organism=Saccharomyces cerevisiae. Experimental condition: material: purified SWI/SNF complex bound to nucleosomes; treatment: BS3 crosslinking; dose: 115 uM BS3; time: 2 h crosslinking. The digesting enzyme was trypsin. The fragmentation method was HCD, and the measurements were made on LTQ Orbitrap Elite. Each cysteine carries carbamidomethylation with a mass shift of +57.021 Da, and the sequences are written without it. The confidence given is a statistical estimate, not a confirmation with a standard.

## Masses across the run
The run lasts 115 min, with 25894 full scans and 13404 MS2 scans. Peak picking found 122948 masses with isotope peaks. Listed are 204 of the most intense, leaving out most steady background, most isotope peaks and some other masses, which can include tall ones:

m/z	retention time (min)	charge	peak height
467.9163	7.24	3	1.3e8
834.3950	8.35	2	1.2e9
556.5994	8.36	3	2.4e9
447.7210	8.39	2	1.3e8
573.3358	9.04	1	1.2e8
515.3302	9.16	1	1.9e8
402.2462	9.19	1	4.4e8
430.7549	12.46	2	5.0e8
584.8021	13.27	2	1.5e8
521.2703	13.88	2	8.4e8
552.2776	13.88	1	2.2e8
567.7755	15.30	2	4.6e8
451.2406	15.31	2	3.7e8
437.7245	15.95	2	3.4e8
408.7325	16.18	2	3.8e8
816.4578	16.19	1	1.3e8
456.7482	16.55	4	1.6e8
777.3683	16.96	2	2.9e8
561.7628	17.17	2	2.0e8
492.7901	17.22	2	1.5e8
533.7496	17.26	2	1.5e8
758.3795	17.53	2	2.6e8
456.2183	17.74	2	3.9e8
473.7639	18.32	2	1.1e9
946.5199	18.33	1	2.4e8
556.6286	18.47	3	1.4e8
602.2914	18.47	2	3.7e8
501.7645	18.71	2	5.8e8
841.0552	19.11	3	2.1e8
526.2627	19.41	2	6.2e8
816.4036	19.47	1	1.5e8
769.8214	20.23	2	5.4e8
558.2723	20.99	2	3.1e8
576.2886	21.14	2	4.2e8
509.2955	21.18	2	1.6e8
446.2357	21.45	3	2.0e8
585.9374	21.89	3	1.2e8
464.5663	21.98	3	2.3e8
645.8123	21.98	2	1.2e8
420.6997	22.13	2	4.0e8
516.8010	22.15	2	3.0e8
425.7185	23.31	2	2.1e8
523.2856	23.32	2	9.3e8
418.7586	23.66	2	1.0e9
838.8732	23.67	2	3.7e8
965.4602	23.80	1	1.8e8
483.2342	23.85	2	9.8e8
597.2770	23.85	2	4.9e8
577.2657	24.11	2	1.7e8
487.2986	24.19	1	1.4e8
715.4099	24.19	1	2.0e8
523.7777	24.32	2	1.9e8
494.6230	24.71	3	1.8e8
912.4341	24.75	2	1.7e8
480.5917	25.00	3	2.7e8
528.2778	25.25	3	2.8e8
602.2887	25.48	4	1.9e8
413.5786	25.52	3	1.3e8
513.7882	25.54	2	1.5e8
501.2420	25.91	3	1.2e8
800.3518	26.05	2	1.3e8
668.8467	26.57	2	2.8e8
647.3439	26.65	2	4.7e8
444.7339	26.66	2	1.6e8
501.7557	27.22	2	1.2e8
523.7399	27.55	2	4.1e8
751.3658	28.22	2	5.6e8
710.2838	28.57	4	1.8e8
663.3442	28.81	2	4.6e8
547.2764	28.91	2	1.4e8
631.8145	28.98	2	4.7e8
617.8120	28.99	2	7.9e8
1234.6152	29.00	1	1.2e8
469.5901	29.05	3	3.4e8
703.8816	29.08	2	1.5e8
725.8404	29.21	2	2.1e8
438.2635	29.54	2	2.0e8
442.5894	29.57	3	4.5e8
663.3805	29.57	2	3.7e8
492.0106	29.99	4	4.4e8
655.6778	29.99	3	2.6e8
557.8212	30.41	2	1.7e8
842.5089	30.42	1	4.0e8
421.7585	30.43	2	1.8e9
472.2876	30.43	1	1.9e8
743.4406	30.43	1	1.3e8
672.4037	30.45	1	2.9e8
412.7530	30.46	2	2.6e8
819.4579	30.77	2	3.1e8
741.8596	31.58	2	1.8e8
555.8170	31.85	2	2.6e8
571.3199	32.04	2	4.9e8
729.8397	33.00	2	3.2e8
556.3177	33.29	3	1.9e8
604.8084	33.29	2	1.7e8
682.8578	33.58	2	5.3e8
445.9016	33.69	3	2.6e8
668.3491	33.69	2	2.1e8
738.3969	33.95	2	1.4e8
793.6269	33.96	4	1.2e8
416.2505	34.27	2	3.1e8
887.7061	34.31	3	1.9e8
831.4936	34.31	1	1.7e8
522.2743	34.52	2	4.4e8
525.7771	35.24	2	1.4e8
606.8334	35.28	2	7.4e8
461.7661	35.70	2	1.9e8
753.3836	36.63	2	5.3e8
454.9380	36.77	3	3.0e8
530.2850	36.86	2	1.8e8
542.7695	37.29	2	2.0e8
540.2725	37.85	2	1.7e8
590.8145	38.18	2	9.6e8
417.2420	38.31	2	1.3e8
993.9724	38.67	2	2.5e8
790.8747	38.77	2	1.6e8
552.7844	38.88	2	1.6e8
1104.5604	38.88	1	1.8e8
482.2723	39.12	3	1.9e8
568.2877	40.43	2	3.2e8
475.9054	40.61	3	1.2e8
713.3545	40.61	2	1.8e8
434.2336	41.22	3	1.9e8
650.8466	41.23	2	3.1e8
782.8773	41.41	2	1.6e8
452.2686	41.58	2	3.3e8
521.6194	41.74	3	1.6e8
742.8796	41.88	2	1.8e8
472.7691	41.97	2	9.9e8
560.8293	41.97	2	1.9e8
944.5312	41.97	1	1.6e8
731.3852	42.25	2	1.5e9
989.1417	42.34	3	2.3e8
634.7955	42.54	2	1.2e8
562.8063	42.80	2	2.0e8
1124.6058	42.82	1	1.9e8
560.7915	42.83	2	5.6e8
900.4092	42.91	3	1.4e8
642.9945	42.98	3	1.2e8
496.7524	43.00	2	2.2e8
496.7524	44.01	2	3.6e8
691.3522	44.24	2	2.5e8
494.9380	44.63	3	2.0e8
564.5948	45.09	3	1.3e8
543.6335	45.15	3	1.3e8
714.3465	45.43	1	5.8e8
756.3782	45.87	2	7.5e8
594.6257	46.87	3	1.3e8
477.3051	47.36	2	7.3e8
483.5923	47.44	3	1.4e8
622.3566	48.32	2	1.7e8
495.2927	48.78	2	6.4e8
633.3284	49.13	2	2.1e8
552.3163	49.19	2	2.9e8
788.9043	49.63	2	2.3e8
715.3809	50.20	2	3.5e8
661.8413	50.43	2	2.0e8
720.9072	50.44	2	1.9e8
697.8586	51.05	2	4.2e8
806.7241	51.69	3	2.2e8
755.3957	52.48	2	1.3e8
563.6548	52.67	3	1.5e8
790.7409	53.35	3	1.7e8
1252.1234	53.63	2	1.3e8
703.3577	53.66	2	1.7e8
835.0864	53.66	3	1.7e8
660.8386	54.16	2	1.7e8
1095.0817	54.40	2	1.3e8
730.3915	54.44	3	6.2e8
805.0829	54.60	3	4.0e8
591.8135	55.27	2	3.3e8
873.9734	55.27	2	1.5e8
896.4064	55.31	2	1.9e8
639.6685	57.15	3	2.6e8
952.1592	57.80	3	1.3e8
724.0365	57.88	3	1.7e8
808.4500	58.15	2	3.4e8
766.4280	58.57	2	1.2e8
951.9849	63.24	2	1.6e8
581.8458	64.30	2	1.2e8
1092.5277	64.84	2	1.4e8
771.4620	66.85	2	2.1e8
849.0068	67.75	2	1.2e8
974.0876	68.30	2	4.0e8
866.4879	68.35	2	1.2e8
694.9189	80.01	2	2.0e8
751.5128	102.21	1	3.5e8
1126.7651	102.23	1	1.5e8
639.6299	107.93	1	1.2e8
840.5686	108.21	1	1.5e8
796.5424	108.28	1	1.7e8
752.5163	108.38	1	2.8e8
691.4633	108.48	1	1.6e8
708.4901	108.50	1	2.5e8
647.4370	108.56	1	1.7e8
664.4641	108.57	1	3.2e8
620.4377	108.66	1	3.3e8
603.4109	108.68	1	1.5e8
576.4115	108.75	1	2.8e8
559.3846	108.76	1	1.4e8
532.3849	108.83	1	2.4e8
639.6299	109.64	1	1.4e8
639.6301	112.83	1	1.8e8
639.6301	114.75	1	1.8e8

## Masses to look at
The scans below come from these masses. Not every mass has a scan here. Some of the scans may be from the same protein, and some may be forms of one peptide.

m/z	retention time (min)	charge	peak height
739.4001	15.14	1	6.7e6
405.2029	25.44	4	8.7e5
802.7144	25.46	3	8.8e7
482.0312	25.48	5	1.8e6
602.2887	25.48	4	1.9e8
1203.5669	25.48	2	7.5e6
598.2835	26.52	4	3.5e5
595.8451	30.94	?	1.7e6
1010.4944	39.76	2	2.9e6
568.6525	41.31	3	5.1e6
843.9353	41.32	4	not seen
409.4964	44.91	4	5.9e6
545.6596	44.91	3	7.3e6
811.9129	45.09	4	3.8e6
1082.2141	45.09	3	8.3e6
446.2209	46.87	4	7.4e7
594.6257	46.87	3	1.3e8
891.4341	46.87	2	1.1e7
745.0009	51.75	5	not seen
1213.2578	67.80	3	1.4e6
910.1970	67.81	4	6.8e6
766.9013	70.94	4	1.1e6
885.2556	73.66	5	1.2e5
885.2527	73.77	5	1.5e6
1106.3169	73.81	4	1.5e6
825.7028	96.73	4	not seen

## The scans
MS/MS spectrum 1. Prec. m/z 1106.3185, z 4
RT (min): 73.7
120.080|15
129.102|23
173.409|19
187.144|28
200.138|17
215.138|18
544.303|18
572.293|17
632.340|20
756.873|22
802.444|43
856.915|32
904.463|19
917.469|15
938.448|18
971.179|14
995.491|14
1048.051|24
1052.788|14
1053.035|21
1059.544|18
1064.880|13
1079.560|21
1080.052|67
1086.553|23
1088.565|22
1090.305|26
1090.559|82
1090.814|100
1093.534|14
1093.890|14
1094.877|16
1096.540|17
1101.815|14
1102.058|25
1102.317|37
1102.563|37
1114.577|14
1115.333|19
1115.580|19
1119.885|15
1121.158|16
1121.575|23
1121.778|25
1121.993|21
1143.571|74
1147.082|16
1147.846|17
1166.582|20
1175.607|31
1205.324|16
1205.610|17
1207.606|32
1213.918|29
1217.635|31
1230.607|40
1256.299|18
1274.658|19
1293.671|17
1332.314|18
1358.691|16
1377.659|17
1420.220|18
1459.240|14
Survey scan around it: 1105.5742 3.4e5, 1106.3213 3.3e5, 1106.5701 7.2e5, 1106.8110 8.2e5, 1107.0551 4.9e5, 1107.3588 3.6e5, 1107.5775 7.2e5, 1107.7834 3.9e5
Top hit: TLTLDLKECYQFAEYLFKPQLISDKFSPEDGLGPLM(ox)AK
Estimated probability: 90%
Protein: Actin-related protein 7 (ARP7, Q12406)
Fragment annotation:
  120.08 imm F
  129.10 y1-H2O
  187.14 a2
  200.14 y2-H2O
  215.14 b2
  544.30 b5
  572.29 y11 2+
  632.34 y6
  756.87 b12 2+
  802.44 y8
  856.92 b14 2+
  917.47 y9
  938.45 b15 2+
  1048.05 y20-CH4SO 2+
  1064.88 b26 3+
  1080.05 y20 2+
  1090.31 parent-CH4SO 4+
  1090.56 parent-CH4SO 4+ iso1
  1090.81 parent-CH4SO 4+ iso2
  1093.89 b27 3+
  1101.82 parent-H2O 4+
  1102.06 parent-NH3 4+
  1102.32 parent-NH3 4+ iso1
  1102.56 parent-NH3 4+ iso2
  1143.57 y11
  1207.61 b30 3+
  1217.64 y22 2+
  1230.61 y12
  1293.67 y33 3+
  1377.66 y13
  1420.22 y25 2+
  1459.24 b24 2+

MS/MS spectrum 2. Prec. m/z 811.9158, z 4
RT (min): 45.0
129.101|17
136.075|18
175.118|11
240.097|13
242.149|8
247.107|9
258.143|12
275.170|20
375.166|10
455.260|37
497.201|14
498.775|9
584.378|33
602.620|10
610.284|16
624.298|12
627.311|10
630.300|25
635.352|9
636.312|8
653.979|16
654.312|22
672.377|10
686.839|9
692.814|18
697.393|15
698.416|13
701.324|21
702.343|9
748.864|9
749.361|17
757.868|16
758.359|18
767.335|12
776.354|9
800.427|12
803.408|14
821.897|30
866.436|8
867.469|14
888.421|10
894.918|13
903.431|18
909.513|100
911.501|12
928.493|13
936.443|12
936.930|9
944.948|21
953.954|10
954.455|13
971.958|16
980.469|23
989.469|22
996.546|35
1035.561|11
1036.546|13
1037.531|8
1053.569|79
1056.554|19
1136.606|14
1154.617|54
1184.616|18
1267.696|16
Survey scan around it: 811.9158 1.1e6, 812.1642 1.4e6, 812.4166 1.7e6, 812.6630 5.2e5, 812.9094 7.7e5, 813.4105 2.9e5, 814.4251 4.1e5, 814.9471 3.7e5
Top hit: QQEQLKQM(ox)DQQLQYTALTGSPNNPLVQK
Estimated probability: 99%
Protein: Actin-related protein 7 (ARP7, Q12406)
Fragment annotation:
  129.10 y1-H2O
  136.08 imm Y
  240.10 b2-NH3
  242.15 internal QL
  258.14 y2-NH3
  275.17 y2
  455.26 y8 2+
  497.20 b4-NH3
  498.78 y9 2+
  584.38 y5
  610.28 b5-NH3
  627.31 b5
  635.35 internal PNNPLV
  692.81 b11-NH3 2+
  698.42 y6
  701.32 b11 2+
  748.86 b12-H2O 2+
  749.36 b12-NH3 2+
  757.87 b12 2+
  821.90 b13 2+
  866.44 b7-NH3
  894.92 b14-NH3 2+
  903.43 b14 2+
  909.51 y8
  944.95 b15-H2O 2+
  953.95 b15 2+
  954.46 b15 2+ iso1
  980.47 b16-H2O 2+
  989.47 b16 2+
  996.55 y9
  1035.56 y10-H2O
  1036.55 y10-NH3
  1053.57 y10
  1136.61 y11-H2O
  1154.62 y11
  1267.70 y12

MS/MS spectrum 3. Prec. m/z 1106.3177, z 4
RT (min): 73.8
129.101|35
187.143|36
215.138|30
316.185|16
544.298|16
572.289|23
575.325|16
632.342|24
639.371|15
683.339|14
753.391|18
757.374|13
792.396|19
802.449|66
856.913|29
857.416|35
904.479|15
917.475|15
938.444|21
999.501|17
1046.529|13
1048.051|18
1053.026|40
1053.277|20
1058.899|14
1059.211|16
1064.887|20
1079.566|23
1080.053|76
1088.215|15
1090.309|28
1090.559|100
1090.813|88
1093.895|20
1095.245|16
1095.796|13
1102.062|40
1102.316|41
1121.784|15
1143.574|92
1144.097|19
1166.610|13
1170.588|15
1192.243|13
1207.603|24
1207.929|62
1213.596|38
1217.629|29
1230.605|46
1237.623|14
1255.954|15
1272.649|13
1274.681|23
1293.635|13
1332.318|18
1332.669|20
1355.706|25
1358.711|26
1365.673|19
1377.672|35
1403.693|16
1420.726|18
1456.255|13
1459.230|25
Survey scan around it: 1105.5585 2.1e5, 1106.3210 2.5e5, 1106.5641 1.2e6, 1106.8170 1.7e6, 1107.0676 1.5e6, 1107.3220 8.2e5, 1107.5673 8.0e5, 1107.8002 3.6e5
Same precursor as scan 1 and at about the same time. The peaks in common include that scan's y8, y9, y11, y11 2+, y12, y13, y20 2+ and y22 2+.
Top hit: TLTLDLKECYQFAEYLFKPQLISDKFSPEDGLGPLM(ox)AK
Estimated probability: 99%
Protein: Actin-related protein 7 (ARP7, Q12406)
Fragment annotation:
  129.10 y1-H2O
  187.14 a2
  215.14 b2
  316.19 b3
  544.30 b5
  572.29 y11 2+
  575.33 y5
  632.34 y6
  639.37 b6-H2O
  683.34 b11 2+
  753.39 y14 2+
  792.40 b13 2+
  802.45 y8
  856.91 b14 2+
  857.42 b14 2+ iso1
  917.48 y9
  938.44 b15 2+
  1046.53 y10
  1048.05 y20-CH4SO 2+
  1064.89 b26 3+
  1079.57 y11-CH4SO
  1080.05 y20 2+
  1090.31 parent-CH4SO 4+
  1090.56 parent-CH4SO 4+ iso1
  1090.81 parent-CH4SO 4+ iso2
  1093.90 b27 3+
  1102.06 parent-NH3 4+
  1102.32 parent-NH3 4+ iso1
  1143.57 y11
  1144.10 y21 2+
  1166.61 y12-CH4SO
  1207.60 b30 3+
  1207.93 b30 3+ iso1
  1213.60 y12-NH3
  1217.63 y22 2+
  1230.61 y12
  1237.62 b10
  1255.95 y32 3+
  1293.64 y33 3+
  1355.71 y24 2+
  1365.67 b11
  1377.67 y13
  1459.23 b24 2+

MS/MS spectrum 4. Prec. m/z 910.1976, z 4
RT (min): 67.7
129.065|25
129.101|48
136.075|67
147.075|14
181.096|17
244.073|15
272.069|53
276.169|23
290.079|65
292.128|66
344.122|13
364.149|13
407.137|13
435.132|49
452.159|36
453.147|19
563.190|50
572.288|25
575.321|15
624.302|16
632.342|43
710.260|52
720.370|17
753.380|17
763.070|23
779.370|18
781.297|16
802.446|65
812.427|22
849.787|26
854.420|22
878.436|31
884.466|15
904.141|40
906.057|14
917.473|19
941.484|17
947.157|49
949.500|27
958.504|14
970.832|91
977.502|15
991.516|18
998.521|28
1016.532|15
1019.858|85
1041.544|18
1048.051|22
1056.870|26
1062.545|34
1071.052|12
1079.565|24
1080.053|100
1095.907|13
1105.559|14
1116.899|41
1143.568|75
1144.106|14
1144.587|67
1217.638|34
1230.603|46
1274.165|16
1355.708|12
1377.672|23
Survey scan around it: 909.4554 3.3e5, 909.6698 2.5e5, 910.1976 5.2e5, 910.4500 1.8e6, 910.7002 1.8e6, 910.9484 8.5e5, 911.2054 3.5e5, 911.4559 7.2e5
Compared with scan 3, the neutral mass is about 784.48 Da lighter. The peaks in common include that scan's y11 2+, y12, y13, y14 2+, y20 2+, y21 2+, y22 2+ and y24 2+. Moved by the same mass: that scan's b10 to 453.15 (b3 here).
Top hit: ECYQFAEYLFKPQLISDKFSPEDGLGPLM(ox)AK
Estimated probability: 99%
Protein: Actin-related protein 7 (ARP7, Q12406)
Fragment annotation:
  129.10 y1-H2O
  136.08 imm Y
  272.07 b2-H2O
  276.17 internal FK
  290.08 b2
  292.13 internal YQ
  364.15 internal AEY
  435.13 b3-H2O
  452.16 internal CYQ
  453.15 b3
  563.19 b4-H2O
  572.29 y11 2+
  575.32 y5
  632.34 y6
  710.26 b5-H2O
  720.37 y20 3+
  753.38 y14 2+
  763.07 y21 3+
  781.30 b6-H2O
  802.45 y8
  849.79 y23 3+
  854.42 y16 2+
  904.14 y24 3+
  917.47 y9
  947.16 y25 3+
  970.83 y26 3+
  1019.86 y27 3+
  1048.05 y20-CH4SO 2+
  1062.55 y28 3+
  1071.05 y20-H2O 2+
  1079.57 y11-CH4SO
  1080.05 y20 2+
  1116.90 y29 3+
  1143.57 y11
  1144.11 y21 2+
  1217.64 y22 2+
  1230.60 y12
  1274.17 y23 2+
  1355.71 y24 2+
  1377.67 y13

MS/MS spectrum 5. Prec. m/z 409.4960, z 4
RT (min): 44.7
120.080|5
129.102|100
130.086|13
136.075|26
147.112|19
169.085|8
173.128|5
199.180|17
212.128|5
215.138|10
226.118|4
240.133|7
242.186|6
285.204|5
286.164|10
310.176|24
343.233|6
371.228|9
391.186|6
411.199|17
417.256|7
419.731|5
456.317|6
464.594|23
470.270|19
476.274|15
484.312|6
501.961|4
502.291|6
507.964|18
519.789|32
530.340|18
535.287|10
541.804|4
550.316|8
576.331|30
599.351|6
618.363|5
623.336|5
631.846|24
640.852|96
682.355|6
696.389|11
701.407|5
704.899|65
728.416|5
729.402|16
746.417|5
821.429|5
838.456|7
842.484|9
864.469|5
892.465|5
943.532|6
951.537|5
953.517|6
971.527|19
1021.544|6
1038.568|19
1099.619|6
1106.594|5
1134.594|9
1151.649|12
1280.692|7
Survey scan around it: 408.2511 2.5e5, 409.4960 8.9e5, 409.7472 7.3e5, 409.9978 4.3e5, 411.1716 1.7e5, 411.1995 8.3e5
Top hit: IIKELSIRFPQYK
Estimated probability: 99%
Protein: Actin-related protein 7 (ARP7, Q12406)
Fragment annotation:
  120.08 imm F
  129.10 y1-H2O
  130.09 y1-NH3
  136.08 imm Y
  147.11 y1
  199.18 a2
  226.12 internal PQ
  242.19 internal IK
  310.18 y2
  371.23 internal IKE
  419.73 y6 2+
  456.32 a4
  470.27 y11 3+
  476.27 y7 2+
  484.31 b4
  507.96 y12 3+
  519.79 y8 2+
  535.29 y4
  576.33 y9 2+
  631.85 y10-H2O 2+
  640.85 y10 2+
  682.36 y5
  696.39 y11-NH3 2+
  704.90 y11 2+
  821.43 y6-NH3
  838.46 y6
  951.54 y7
  1021.54 y8-NH3
  1038.57 y8
  1151.65 y9
  1280.69 y10

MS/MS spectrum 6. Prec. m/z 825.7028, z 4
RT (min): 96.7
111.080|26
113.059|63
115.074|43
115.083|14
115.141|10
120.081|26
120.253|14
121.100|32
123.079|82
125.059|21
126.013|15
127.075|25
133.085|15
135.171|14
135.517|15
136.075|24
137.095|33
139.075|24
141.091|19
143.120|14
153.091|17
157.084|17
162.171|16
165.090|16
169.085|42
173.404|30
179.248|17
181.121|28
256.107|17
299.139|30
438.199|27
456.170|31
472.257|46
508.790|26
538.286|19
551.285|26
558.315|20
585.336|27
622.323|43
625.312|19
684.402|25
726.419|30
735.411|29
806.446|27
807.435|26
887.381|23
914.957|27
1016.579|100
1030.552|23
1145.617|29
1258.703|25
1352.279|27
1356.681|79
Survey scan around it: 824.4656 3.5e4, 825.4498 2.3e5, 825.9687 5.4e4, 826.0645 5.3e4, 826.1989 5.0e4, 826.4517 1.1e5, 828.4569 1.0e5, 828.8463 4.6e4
Top hit: YYELAFDKLNVPVFQIVIEPLAIALSM(ox)GK via the M+2 peak
Estimated probability: 70%
Alternative assignments: YYELAFDKLNVPVFQ(deam)IVIEPLAIALSM(ox)GK via the M+1 peak (15%)
The extra dalton could be deamidation or an isotope peak.
Protein: Actin-related protein 7 (ARP7, Q12406)
Fragment annotation (top candidate):
  120.08 imm F
  136.08 imm Y
  299.14 a2
  438.20 y4
  456.17 b3
  472.26 internal PVFQ
  508.79 y10 2+
  551.29 y5
  585.34 internal PVFQI
  622.32 y6
  684.40 internal PVFQIV
  735.41 y7
  806.45 y8
  1016.58 y10
  1145.62 y11
  1258.70 y12
  1356.68 b11

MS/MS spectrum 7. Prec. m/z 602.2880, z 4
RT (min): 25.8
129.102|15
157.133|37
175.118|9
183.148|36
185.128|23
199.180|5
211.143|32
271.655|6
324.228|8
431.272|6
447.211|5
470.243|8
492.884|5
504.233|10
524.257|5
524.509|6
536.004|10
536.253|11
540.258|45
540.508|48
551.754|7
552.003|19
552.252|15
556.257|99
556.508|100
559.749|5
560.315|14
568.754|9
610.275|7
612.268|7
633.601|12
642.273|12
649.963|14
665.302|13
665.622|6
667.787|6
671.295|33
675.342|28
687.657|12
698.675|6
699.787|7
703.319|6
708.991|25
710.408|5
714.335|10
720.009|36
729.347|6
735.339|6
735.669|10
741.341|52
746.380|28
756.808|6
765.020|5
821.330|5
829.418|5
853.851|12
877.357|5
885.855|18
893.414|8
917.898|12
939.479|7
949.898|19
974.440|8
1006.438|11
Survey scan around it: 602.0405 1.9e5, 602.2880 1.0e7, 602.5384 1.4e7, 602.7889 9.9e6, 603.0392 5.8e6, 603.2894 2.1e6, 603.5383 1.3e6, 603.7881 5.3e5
Top hit: LAPLIKEENDM(ox)ENM(ox)ADEQKR
Estimated probability: 99%
Protein: Actin-related protein 7 (ARP7, Q12406)
Fragment annotation:
  157.13 a2
  175.12 y1
  185.13 b2
  271.66 y4-H2O 2+
  324.23 internal PLI
  431.27 y3
  447.21 y7 2+
  504.23 y8 2+
  556.26 y18 4+
  556.51 y18 4+ iso1
  559.75 y9-H2O 2+
  560.32 y4
  568.75 y9 2+
  610.28 y10-CH4SO 2+
  633.60 y15 3+
  642.27 y10 2+
  667.79 y11-CH4SO 2+
  671.30 y16 3+
  675.34 y5
  699.79 y11 2+
  708.99 y17 3+
  710.41 internal PLIKEE
  729.35 y6-NH3
  741.34 y18 3+
  746.38 y6
  756.81 y12 2+
  765.02 y19 3+
  821.33 y13 2+
  829.42 y7-CH4SO
  853.85 y14-CH4SO 2+
  885.86 y14 2+
  893.41 y7
  917.90 y15-CH4SO 2+
  949.90 y15 2+
  974.44 y16-CH4SO 2+
  1006.44 y16 2+

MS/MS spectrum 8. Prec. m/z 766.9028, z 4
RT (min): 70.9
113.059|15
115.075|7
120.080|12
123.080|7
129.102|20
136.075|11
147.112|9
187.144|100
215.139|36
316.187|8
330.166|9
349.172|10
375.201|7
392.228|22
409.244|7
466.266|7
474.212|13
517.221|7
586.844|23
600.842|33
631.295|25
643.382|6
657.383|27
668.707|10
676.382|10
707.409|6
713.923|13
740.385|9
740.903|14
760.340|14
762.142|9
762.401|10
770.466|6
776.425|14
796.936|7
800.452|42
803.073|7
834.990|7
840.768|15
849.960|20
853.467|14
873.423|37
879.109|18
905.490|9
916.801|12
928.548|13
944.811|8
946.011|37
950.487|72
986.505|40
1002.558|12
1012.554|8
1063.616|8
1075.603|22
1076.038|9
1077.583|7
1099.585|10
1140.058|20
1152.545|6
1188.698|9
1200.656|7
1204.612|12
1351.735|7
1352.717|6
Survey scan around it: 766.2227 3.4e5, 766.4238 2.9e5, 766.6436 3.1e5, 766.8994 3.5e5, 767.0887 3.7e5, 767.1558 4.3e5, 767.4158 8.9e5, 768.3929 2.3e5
Top hit: TLTLDLKECYQFAEYLFKPQLISDK via the M+1 peak
Estimated probability: 98%
Protein: Actin-related protein 7 (ARP7, Q12406)
Fragment annotation:
  120.08 imm F
  129.10 y1-H2O
  136.08 imm Y
  147.11 y1
  187.14 a2
  215.14 b2
  316.19 b3
  330.17 internal TLD
  349.17 y3
  657.38 b6
  676.38 y11 2+
  740.90 y12 2+
  762.14 parent-H2O 4+
  776.43 y13 2+
  800.45 y7
  803.07 y19 3+
  840.77 y20 3+
  849.96 y14 2+
  879.11 y21 3+
  916.80 y22 3+
  928.55 y8
  950.49 y23 3+
  986.51 y16-H2O 2+
  1140.06 y18 2+
  1188.70 y10

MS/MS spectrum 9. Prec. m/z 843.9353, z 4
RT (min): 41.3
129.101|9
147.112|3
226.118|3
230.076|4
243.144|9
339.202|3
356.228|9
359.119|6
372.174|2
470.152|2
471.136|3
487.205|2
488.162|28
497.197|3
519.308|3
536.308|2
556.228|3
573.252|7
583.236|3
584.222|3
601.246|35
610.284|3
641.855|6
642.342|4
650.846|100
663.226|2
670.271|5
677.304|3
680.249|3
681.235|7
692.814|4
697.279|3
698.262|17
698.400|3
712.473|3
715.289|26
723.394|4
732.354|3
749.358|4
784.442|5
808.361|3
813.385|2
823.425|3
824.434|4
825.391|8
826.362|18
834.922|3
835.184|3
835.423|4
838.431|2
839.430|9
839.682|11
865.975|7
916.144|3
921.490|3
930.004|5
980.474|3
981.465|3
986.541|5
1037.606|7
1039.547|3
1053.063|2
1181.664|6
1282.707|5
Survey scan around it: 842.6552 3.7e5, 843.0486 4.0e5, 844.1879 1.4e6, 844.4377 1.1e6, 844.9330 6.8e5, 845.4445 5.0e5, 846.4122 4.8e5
Against scan 2, the neutral mass is about 128.08 Da heavier. Shifted by that mass, divided by the ion's charge: that scan's y5 to 712.47 (y6 here), y8 to 1037.61 (y9 here), y8 2+ to 519.31 (y9 2+ here), y10 to 1181.66 (y11 here), y11 to 1282.71 (y12 here).
Top hit: QQEQLKQM(ox)DQQLQYTALTGSPNNPLVQKK
Estimated probability: 90%
Protein: Actin-related protein 7 (ARP7, Q12406)
Fragment annotation:
  129.10 y1-H2O
  147.11 y1
  356.23 internal VQK
  497.20 b4-NH3
  519.31 y9 2+
  610.28 b5-NH3
  641.86 y12 2+
  692.81 b11-NH3 2+
  698.40 y13 2+
  712.47 y6
  749.36 b12-NH3 2+
  784.44 y15 2+
  813.39 b13-NH3 2+
  839.43 parent-H2O 4+
  839.68 parent-NH3 4+
  865.98 y16 2+
  916.14 y24 3+
  921.49 y17-NH3 2+
  930.00 y17 2+
  980.47 b16-H2O 2+
  986.54 y18 2+
  1037.61 y9
  1039.55 y27 3+
  1181.66 y11
  1282.71 y12

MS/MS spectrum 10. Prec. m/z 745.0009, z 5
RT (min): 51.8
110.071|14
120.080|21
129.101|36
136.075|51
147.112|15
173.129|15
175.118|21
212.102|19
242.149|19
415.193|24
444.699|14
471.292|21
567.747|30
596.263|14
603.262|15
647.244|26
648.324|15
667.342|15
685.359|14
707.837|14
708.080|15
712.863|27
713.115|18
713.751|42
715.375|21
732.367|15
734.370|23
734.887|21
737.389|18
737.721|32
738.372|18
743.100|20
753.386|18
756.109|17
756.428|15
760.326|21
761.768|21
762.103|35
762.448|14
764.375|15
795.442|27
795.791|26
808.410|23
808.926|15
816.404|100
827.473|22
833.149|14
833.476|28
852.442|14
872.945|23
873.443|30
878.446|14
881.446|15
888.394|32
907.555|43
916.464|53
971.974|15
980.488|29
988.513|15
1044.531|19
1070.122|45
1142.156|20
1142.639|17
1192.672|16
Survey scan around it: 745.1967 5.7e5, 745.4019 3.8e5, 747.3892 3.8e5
Top hit: QM(ox)DQQLQYTALTGSPNNPLVQKKNFLFKPLNK via the M+1 peak
Estimated probability: 90%
Protein: Actin-related protein 7 (ARP7, Q12406)
Fragment annotation:
  120.08 imm F
  129.10 y1-H2O
  136.08 imm Y
  147.11 y1
  212.10 b2-CH4SO
  471.29 y4
  647.24 b5
  713.75 y18 3+
  760.33 b6
  761.77 y20 3+
  762.10 y20 3+ iso1
  833.15 y22 3+
  833.48 y22 3+ iso1
  907.56 y15 2+
  1070.12 y18 2+
  1142.16 y20 2+
  1192.67 y21 2+

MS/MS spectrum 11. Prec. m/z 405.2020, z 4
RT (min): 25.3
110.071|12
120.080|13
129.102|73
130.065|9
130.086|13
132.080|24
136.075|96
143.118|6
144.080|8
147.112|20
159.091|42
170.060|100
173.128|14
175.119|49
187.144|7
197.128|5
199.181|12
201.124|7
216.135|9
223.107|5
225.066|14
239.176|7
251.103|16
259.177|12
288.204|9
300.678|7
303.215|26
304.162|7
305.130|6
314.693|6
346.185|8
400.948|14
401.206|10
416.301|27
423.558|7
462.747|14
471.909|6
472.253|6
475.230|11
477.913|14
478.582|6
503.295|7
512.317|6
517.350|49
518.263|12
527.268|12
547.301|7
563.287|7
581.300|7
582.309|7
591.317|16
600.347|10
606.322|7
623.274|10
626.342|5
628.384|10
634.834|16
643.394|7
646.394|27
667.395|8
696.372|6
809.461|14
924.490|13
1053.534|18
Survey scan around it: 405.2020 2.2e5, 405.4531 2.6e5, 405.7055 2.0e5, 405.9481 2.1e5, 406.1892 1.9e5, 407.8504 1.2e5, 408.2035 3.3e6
Top hit: WYSKEDYETLKR
Estimated probability: 99%
Protein: Actin-related protein 7 (ARP7, Q12406)
Fragment annotation:
  136.08 imm Y
  159.09 imm W
  175.12 y1
  216.14 y5 3+
  251.10 internal YS
  259.18 y4 2+
  303.22 y2
  314.69 y5-H2O 2+
  400.95 parent-NH3 4+
  416.30 y3
  423.56 y10 3+
  462.75 y7 2+
  477.91 y11 3+
  517.35 y4
  518.26 y8-H2O 2+
  527.27 y8 2+
  582.31 y9-H2O 2+
  591.32 y9 2+
  628.38 y5-H2O
  634.83 y10 2+
  646.39 y5
  809.46 y6
  924.49 y7
  1053.53 y8

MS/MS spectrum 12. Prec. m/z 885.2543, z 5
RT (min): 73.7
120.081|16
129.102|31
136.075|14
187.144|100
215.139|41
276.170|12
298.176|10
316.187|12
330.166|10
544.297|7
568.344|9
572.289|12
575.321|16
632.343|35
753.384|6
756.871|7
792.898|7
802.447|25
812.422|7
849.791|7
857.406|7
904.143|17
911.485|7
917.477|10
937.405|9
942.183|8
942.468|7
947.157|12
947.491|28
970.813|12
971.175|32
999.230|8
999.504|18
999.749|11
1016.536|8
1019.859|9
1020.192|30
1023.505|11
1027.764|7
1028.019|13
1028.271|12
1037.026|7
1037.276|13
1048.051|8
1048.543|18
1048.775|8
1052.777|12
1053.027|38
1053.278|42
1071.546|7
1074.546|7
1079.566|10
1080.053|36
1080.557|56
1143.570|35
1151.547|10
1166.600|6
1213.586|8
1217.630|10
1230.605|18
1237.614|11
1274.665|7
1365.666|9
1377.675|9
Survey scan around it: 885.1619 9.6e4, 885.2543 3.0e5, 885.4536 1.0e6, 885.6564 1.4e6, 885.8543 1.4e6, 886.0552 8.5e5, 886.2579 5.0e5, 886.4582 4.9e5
Same neutral mass as scan 3, at another charge and at about the same time. The peaks in common include scan 3's y9, y11, y11 2+, y12, y13, y14 2+, y20 2+ and y22 2+.
Top hit: TLTLDLKECYQFAEYLFKPQLISDKFSPEDGLGPLM(ox)AK
Estimated probability: 99%
Protein: Actin-related protein 7 (ARP7, Q12406)
Fragment annotation:
  120.08 imm F
  129.10 y1-H2O
  136.08 imm Y
  187.14 a2
  215.14 b2
  276.17 internal FK
  298.18 b3-H2O
  316.19 b3
  330.17 internal TLD
  544.30 b5
  568.34 y6-CH4SO
  572.29 y11 2+
  575.32 y5
  632.34 y6
  753.38 y14 2+
  756.87 b12 2+
  802.45 y8
  849.79 y23 3+
  904.14 y24 3+
  917.48 y9
  947.16 y25 3+
  947.49 y25 3+ iso1
  1019.86 y27 3+
  1020.19 y27 3+ iso1
  1048.05 y20-CH4SO 2+
  1071.55 y20-NH3 2+
  1074.55 b9
  1079.57 y11-CH4SO
  1080.05 y20 2+
  1080.56 y20 2+ iso1
  1143.57 y11
  1166.60 y12-CH4SO
  1213.59 y12-NH3
  1217.63 y22 2+
  1230.61 y12
  1237.61 b10
  1365.67 b11
  1377.68 y13

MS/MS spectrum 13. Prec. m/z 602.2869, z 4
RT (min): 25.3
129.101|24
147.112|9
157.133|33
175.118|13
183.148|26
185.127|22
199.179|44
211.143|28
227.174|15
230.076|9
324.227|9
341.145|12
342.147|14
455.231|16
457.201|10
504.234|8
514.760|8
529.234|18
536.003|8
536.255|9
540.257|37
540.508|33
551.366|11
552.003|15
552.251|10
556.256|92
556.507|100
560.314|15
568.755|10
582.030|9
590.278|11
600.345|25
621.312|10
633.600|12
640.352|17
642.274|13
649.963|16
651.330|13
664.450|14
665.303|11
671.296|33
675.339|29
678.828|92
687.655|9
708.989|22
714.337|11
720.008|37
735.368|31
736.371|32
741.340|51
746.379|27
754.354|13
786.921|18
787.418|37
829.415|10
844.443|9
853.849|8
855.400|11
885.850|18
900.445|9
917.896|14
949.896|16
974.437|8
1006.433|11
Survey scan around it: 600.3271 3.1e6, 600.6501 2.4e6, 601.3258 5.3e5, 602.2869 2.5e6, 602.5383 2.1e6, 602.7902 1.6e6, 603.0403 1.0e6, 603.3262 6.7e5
Same precursor as scan 7. Shared peaks include scan 7's y14 2+, y15 2+, y15 3+, y16 2+, y16 3+, y17 3+, y18 3+ and y18 4+.
Top hit: LAPLIKEENDM(ox)ENM(ox)ADEQKR
Estimated probability: 99%
Protein: Actin-related protein 7 (ARP7, Q12406)
Fragment annotation:
  157.13 a2
  175.12 y1
  185.13 b2
  324.23 internal PLI
  504.23 y8 2+
  556.26 y18 4+
  556.51 y18 4+ iso1
  560.31 y4
  568.76 y9 2+
  633.60 y15 3+
  642.27 y10 2+
  671.30 y16 3+
  675.34 y5
  708.99 y17 3+
  741.34 y18 3+
  746.38 y6
  829.42 y7-CH4SO
  853.85 y14-CH4SO 2+
  885.85 y14 2+
  917.90 y15-CH4SO 2+
  949.90 y15 2+
  974.44 y16-CH4SO 2+
  1006.43 y16 2+

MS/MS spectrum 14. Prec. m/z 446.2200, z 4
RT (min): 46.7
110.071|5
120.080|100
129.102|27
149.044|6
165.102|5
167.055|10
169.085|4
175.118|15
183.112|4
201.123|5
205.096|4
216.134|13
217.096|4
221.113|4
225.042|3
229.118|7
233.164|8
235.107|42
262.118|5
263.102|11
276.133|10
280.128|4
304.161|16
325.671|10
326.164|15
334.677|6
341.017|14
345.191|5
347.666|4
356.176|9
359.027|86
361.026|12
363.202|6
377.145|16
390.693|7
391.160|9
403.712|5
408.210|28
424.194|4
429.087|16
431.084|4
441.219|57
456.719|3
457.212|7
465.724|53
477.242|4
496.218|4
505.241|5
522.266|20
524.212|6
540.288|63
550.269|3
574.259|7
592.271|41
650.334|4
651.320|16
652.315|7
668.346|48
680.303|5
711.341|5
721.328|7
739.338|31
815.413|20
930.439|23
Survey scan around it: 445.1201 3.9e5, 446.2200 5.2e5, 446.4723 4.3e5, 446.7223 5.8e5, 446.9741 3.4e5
Top hit: SKFGGDFLDFQVHER
Estimated probability: 99%
Protein: Actin-related protein 7 (ARP7, Q12406)
Fragment annotation:
  110.07 imm H
  120.08 imm F
  175.12 y1
  201.12 internal LD-CO
  205.10 internal FG
  216.13 b2
  221.11 y3 2+
  229.12 internal LD
  235.11 internal DF-CO
  262.12 internal FGG
  263.10 internal DF
  276.13 internal FQ
  304.16 y2
  325.67 y5-H2O 2+
  326.16 y5-NH3 2+
  334.68 y5 2+
  345.19 b3-H2O
  363.20 b3
  377.15 internal FGGD
  391.16 internal DFQ
  408.21 y6 2+
  424.19 y3-NH3
  441.22 y3
  456.72 y7-H2O 2+
  457.21 y7-NH3 2+
  465.72 y7 2+
  477.24 b5
  522.27 y8 2+
  540.29 y4
  574.26 b6-H2O
  592.27 b6
  650.33 y5-H2O
  651.32 y5-NH3
  668.35 y5
  711.34 a7
  721.33 b7-H2O
  739.34 b7
  815.41 y6
  930.44 y7

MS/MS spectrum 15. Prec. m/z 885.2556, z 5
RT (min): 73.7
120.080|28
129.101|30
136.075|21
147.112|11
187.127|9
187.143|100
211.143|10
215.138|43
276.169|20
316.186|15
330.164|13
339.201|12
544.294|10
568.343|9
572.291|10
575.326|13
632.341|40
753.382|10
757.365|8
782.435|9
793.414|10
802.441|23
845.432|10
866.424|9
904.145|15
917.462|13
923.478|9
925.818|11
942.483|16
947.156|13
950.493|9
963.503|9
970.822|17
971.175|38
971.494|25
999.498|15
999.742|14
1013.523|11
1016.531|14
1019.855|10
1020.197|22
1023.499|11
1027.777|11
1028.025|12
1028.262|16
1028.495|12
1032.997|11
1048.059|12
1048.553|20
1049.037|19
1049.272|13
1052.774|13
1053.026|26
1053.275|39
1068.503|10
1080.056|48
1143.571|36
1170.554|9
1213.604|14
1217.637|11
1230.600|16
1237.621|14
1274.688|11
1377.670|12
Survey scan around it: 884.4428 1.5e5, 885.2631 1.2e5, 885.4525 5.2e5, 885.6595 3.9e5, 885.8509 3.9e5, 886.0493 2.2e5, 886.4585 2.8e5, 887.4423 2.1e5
The same neutral mass as scan 3, in a different charge state and at about the same time. Shared peaks include scan 3's y9, y11, y11 2+, y12, y13, y14 2+, y20 2+ and y22 2+.
Top hit: TLTLDLKECYQFAEYLFKPQLISDKFSPEDGLGPLM(ox)AK
Estimated probability: 99%
Protein: Actin-related protein 7 (ARP7, Q12406)
Fragment annotation:
  120.08 imm F
  129.10 y1-H2O
  136.08 imm Y
  147.11 y1
  187.14 a2
  211.14 internal PL
  215.14 b2
  276.17 internal FK
  316.19 b3
  330.16 internal TLD
  339.20 internal PQL
  544.29 b5
  568.34 y6-CH4SO
  572.29 y11 2+
  575.33 y5
  632.34 y6
  753.38 y14 2+
  802.44 y8
  904.15 y24 3+
  917.46 y9
  947.16 y25 3+
  970.82 y26 3+
  1019.86 y27 3+
  1020.20 y27 3+ iso1
  1028.50 y10-H2O
  1048.06 y20-CH4SO 2+
  1048.55 y20-CH4SO 2+ iso1
  1068.50 b17 2+
  1080.06 y20 2+
  1143.57 y11
  1217.64 y22 2+
  1230.60 y12
  1237.62 b10
  1377.67 y13

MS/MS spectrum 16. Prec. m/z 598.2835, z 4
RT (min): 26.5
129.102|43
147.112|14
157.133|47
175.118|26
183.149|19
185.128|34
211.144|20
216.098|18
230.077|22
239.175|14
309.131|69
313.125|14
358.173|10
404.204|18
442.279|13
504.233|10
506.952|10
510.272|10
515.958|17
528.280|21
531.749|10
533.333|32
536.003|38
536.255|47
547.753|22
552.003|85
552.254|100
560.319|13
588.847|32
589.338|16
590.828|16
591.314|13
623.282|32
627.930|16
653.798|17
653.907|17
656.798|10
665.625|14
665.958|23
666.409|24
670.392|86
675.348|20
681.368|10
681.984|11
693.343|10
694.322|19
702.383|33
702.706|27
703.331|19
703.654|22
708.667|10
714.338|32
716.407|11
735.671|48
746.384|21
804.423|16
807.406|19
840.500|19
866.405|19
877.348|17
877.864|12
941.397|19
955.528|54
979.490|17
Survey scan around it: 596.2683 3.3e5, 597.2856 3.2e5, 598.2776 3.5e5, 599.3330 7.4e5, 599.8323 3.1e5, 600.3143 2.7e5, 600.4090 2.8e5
Compared with scan 13, this peptide measures about 16.01 Da lighter. Recurring here: scan 13's b2, y1, y4, y5, y6 and y8 2+. Moved by the same mass, divided by the ion's charge: scan 13's y16 3+ to 665.96, y17 3+ to 703.65.
Top hit: LAPLIKEENDMENM(ox)ADEQKR
Estimated probability: 85%
Protein: Actin-related protein 7 (ARP7, Q12406)
Fragment annotation:
  157.13 a2
  175.12 y1
  185.13 b2
  504.23 y8 2+
  560.32 y4
  665.96 y16 3+
  675.35 y5
  703.65 y17 3+
  746.38 y6
  877.86 y14 2+

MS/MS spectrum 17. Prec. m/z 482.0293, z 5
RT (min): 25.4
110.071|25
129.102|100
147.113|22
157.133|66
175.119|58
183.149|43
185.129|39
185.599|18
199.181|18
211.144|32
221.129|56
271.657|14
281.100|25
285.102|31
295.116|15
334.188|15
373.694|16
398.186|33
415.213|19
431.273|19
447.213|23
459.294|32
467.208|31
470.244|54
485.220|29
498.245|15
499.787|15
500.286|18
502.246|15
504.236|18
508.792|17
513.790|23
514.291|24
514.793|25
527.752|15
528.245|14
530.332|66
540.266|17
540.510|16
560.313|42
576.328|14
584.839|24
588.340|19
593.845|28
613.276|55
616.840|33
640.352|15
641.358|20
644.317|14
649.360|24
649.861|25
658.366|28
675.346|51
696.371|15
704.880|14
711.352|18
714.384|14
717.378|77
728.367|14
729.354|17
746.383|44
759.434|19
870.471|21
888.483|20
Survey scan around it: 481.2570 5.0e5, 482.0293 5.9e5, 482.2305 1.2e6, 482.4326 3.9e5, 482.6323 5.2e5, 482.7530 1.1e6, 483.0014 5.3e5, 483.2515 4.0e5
Same neutral mass as scan 13, at another charge and at about the same time. Recurring here: scan 13's b2, y1, y4, y5, y6 and y8 2+.
Top hit: LAPLIKEENDM(ox)ENM(ox)ADEQKR
Estimated probability: 90%
Protein: Actin-related protein 7 (ARP7, Q12406)
Fragment annotation:
  157.13 a2
  175.12 y1
  185.13 b2
  271.66 y4-H2O 2+
  373.69 y6 2+
  415.21 y7-CH4SO 2+
  431.27 y3
  447.21 y7 2+
  504.24 y8 2+
  560.31 y4
  675.35 y5
  728.37 y6-H2O
  729.35 y6-NH3
  746.38 y6

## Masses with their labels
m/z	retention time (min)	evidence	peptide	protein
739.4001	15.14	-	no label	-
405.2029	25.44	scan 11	WYSKEDYETLKR	ARP7
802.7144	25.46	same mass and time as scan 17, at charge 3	LAPLIKEENDM(ox)ENM(ox)ADEQKR	ARP7
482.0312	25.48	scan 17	LAPLIKEENDM(ox)ENM(ox)ADEQKR	ARP7
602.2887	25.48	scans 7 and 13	LAPLIKEENDM(ox)ENM(ox)ADEQKR	ARP7
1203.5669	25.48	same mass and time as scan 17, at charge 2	LAPLIKEENDM(ox)ENM(ox)ADEQKR	ARP7
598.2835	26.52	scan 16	LAPLIKEENDMENM(ox)ADEQKR	ARP7
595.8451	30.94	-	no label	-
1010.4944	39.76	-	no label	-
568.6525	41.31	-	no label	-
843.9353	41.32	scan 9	QQEQLKQM(ox)DQQLQYTALTGSPNNPLVQKK	ARP7
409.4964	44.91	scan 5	IIKELSIRFPQYK	ARP7
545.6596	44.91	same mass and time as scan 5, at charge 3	IIKELSIRFPQYK	ARP7
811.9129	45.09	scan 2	QQEQLKQM(ox)DQQLQYTALTGSPNNPLVQK	ARP7
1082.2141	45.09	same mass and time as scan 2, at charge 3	QQEQLKQM(ox)DQQLQYTALTGSPNNPLVQK	ARP7
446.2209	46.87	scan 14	SKFGGDFLDFQVHER	ARP7
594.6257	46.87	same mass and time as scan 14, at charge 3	SKFGGDFLDFQVHER	ARP7
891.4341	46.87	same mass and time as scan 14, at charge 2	SKFGGDFLDFQVHER	ARP7
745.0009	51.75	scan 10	QM(ox)DQQLQYTALTGSPNNPLVQKKNFLFKPLNK via the M+1 peak	ARP7
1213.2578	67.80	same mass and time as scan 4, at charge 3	ECYQFAEYLFKPQLISDKFSPEDGLGPLM(ox)AK	ARP7
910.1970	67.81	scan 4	ECYQFAEYLFKPQLISDKFSPEDGLGPLM(ox)AK	ARP7
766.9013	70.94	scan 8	TLTLDLKECYQFAEYLFKPQLISDK via the M+1 peak	ARP7
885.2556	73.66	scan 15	TLTLDLKECYQFAEYLFKPQLISDKFSPEDGLGPLM(ox)AK	ARP7
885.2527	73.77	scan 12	TLTLDLKECYQFAEYLFKPQLISDKFSPEDGLGPLM(ox)AK	ARP7
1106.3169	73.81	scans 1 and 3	TLTLDLKECYQFAEYLFKPQLISDKFSPEDGLGPLM(ox)AK	ARP7
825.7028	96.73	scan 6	YYELAFDKLNVPVFQIVIEPLAIALSM(ox)GK via the M+2 peak (uncertain)	ARP7

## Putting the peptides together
- Scans 1, 2, 3, 4, 5, 6, 7, 8, 9, 10, 11, 12, 13, 14, 15, 16 and 17: 11 peptides of Actin-related protein 7 (ARP7, Q12406). These scans cover residues 123-151, 182-216, 260-335, 408-420 and 454-465 of its 477 residues.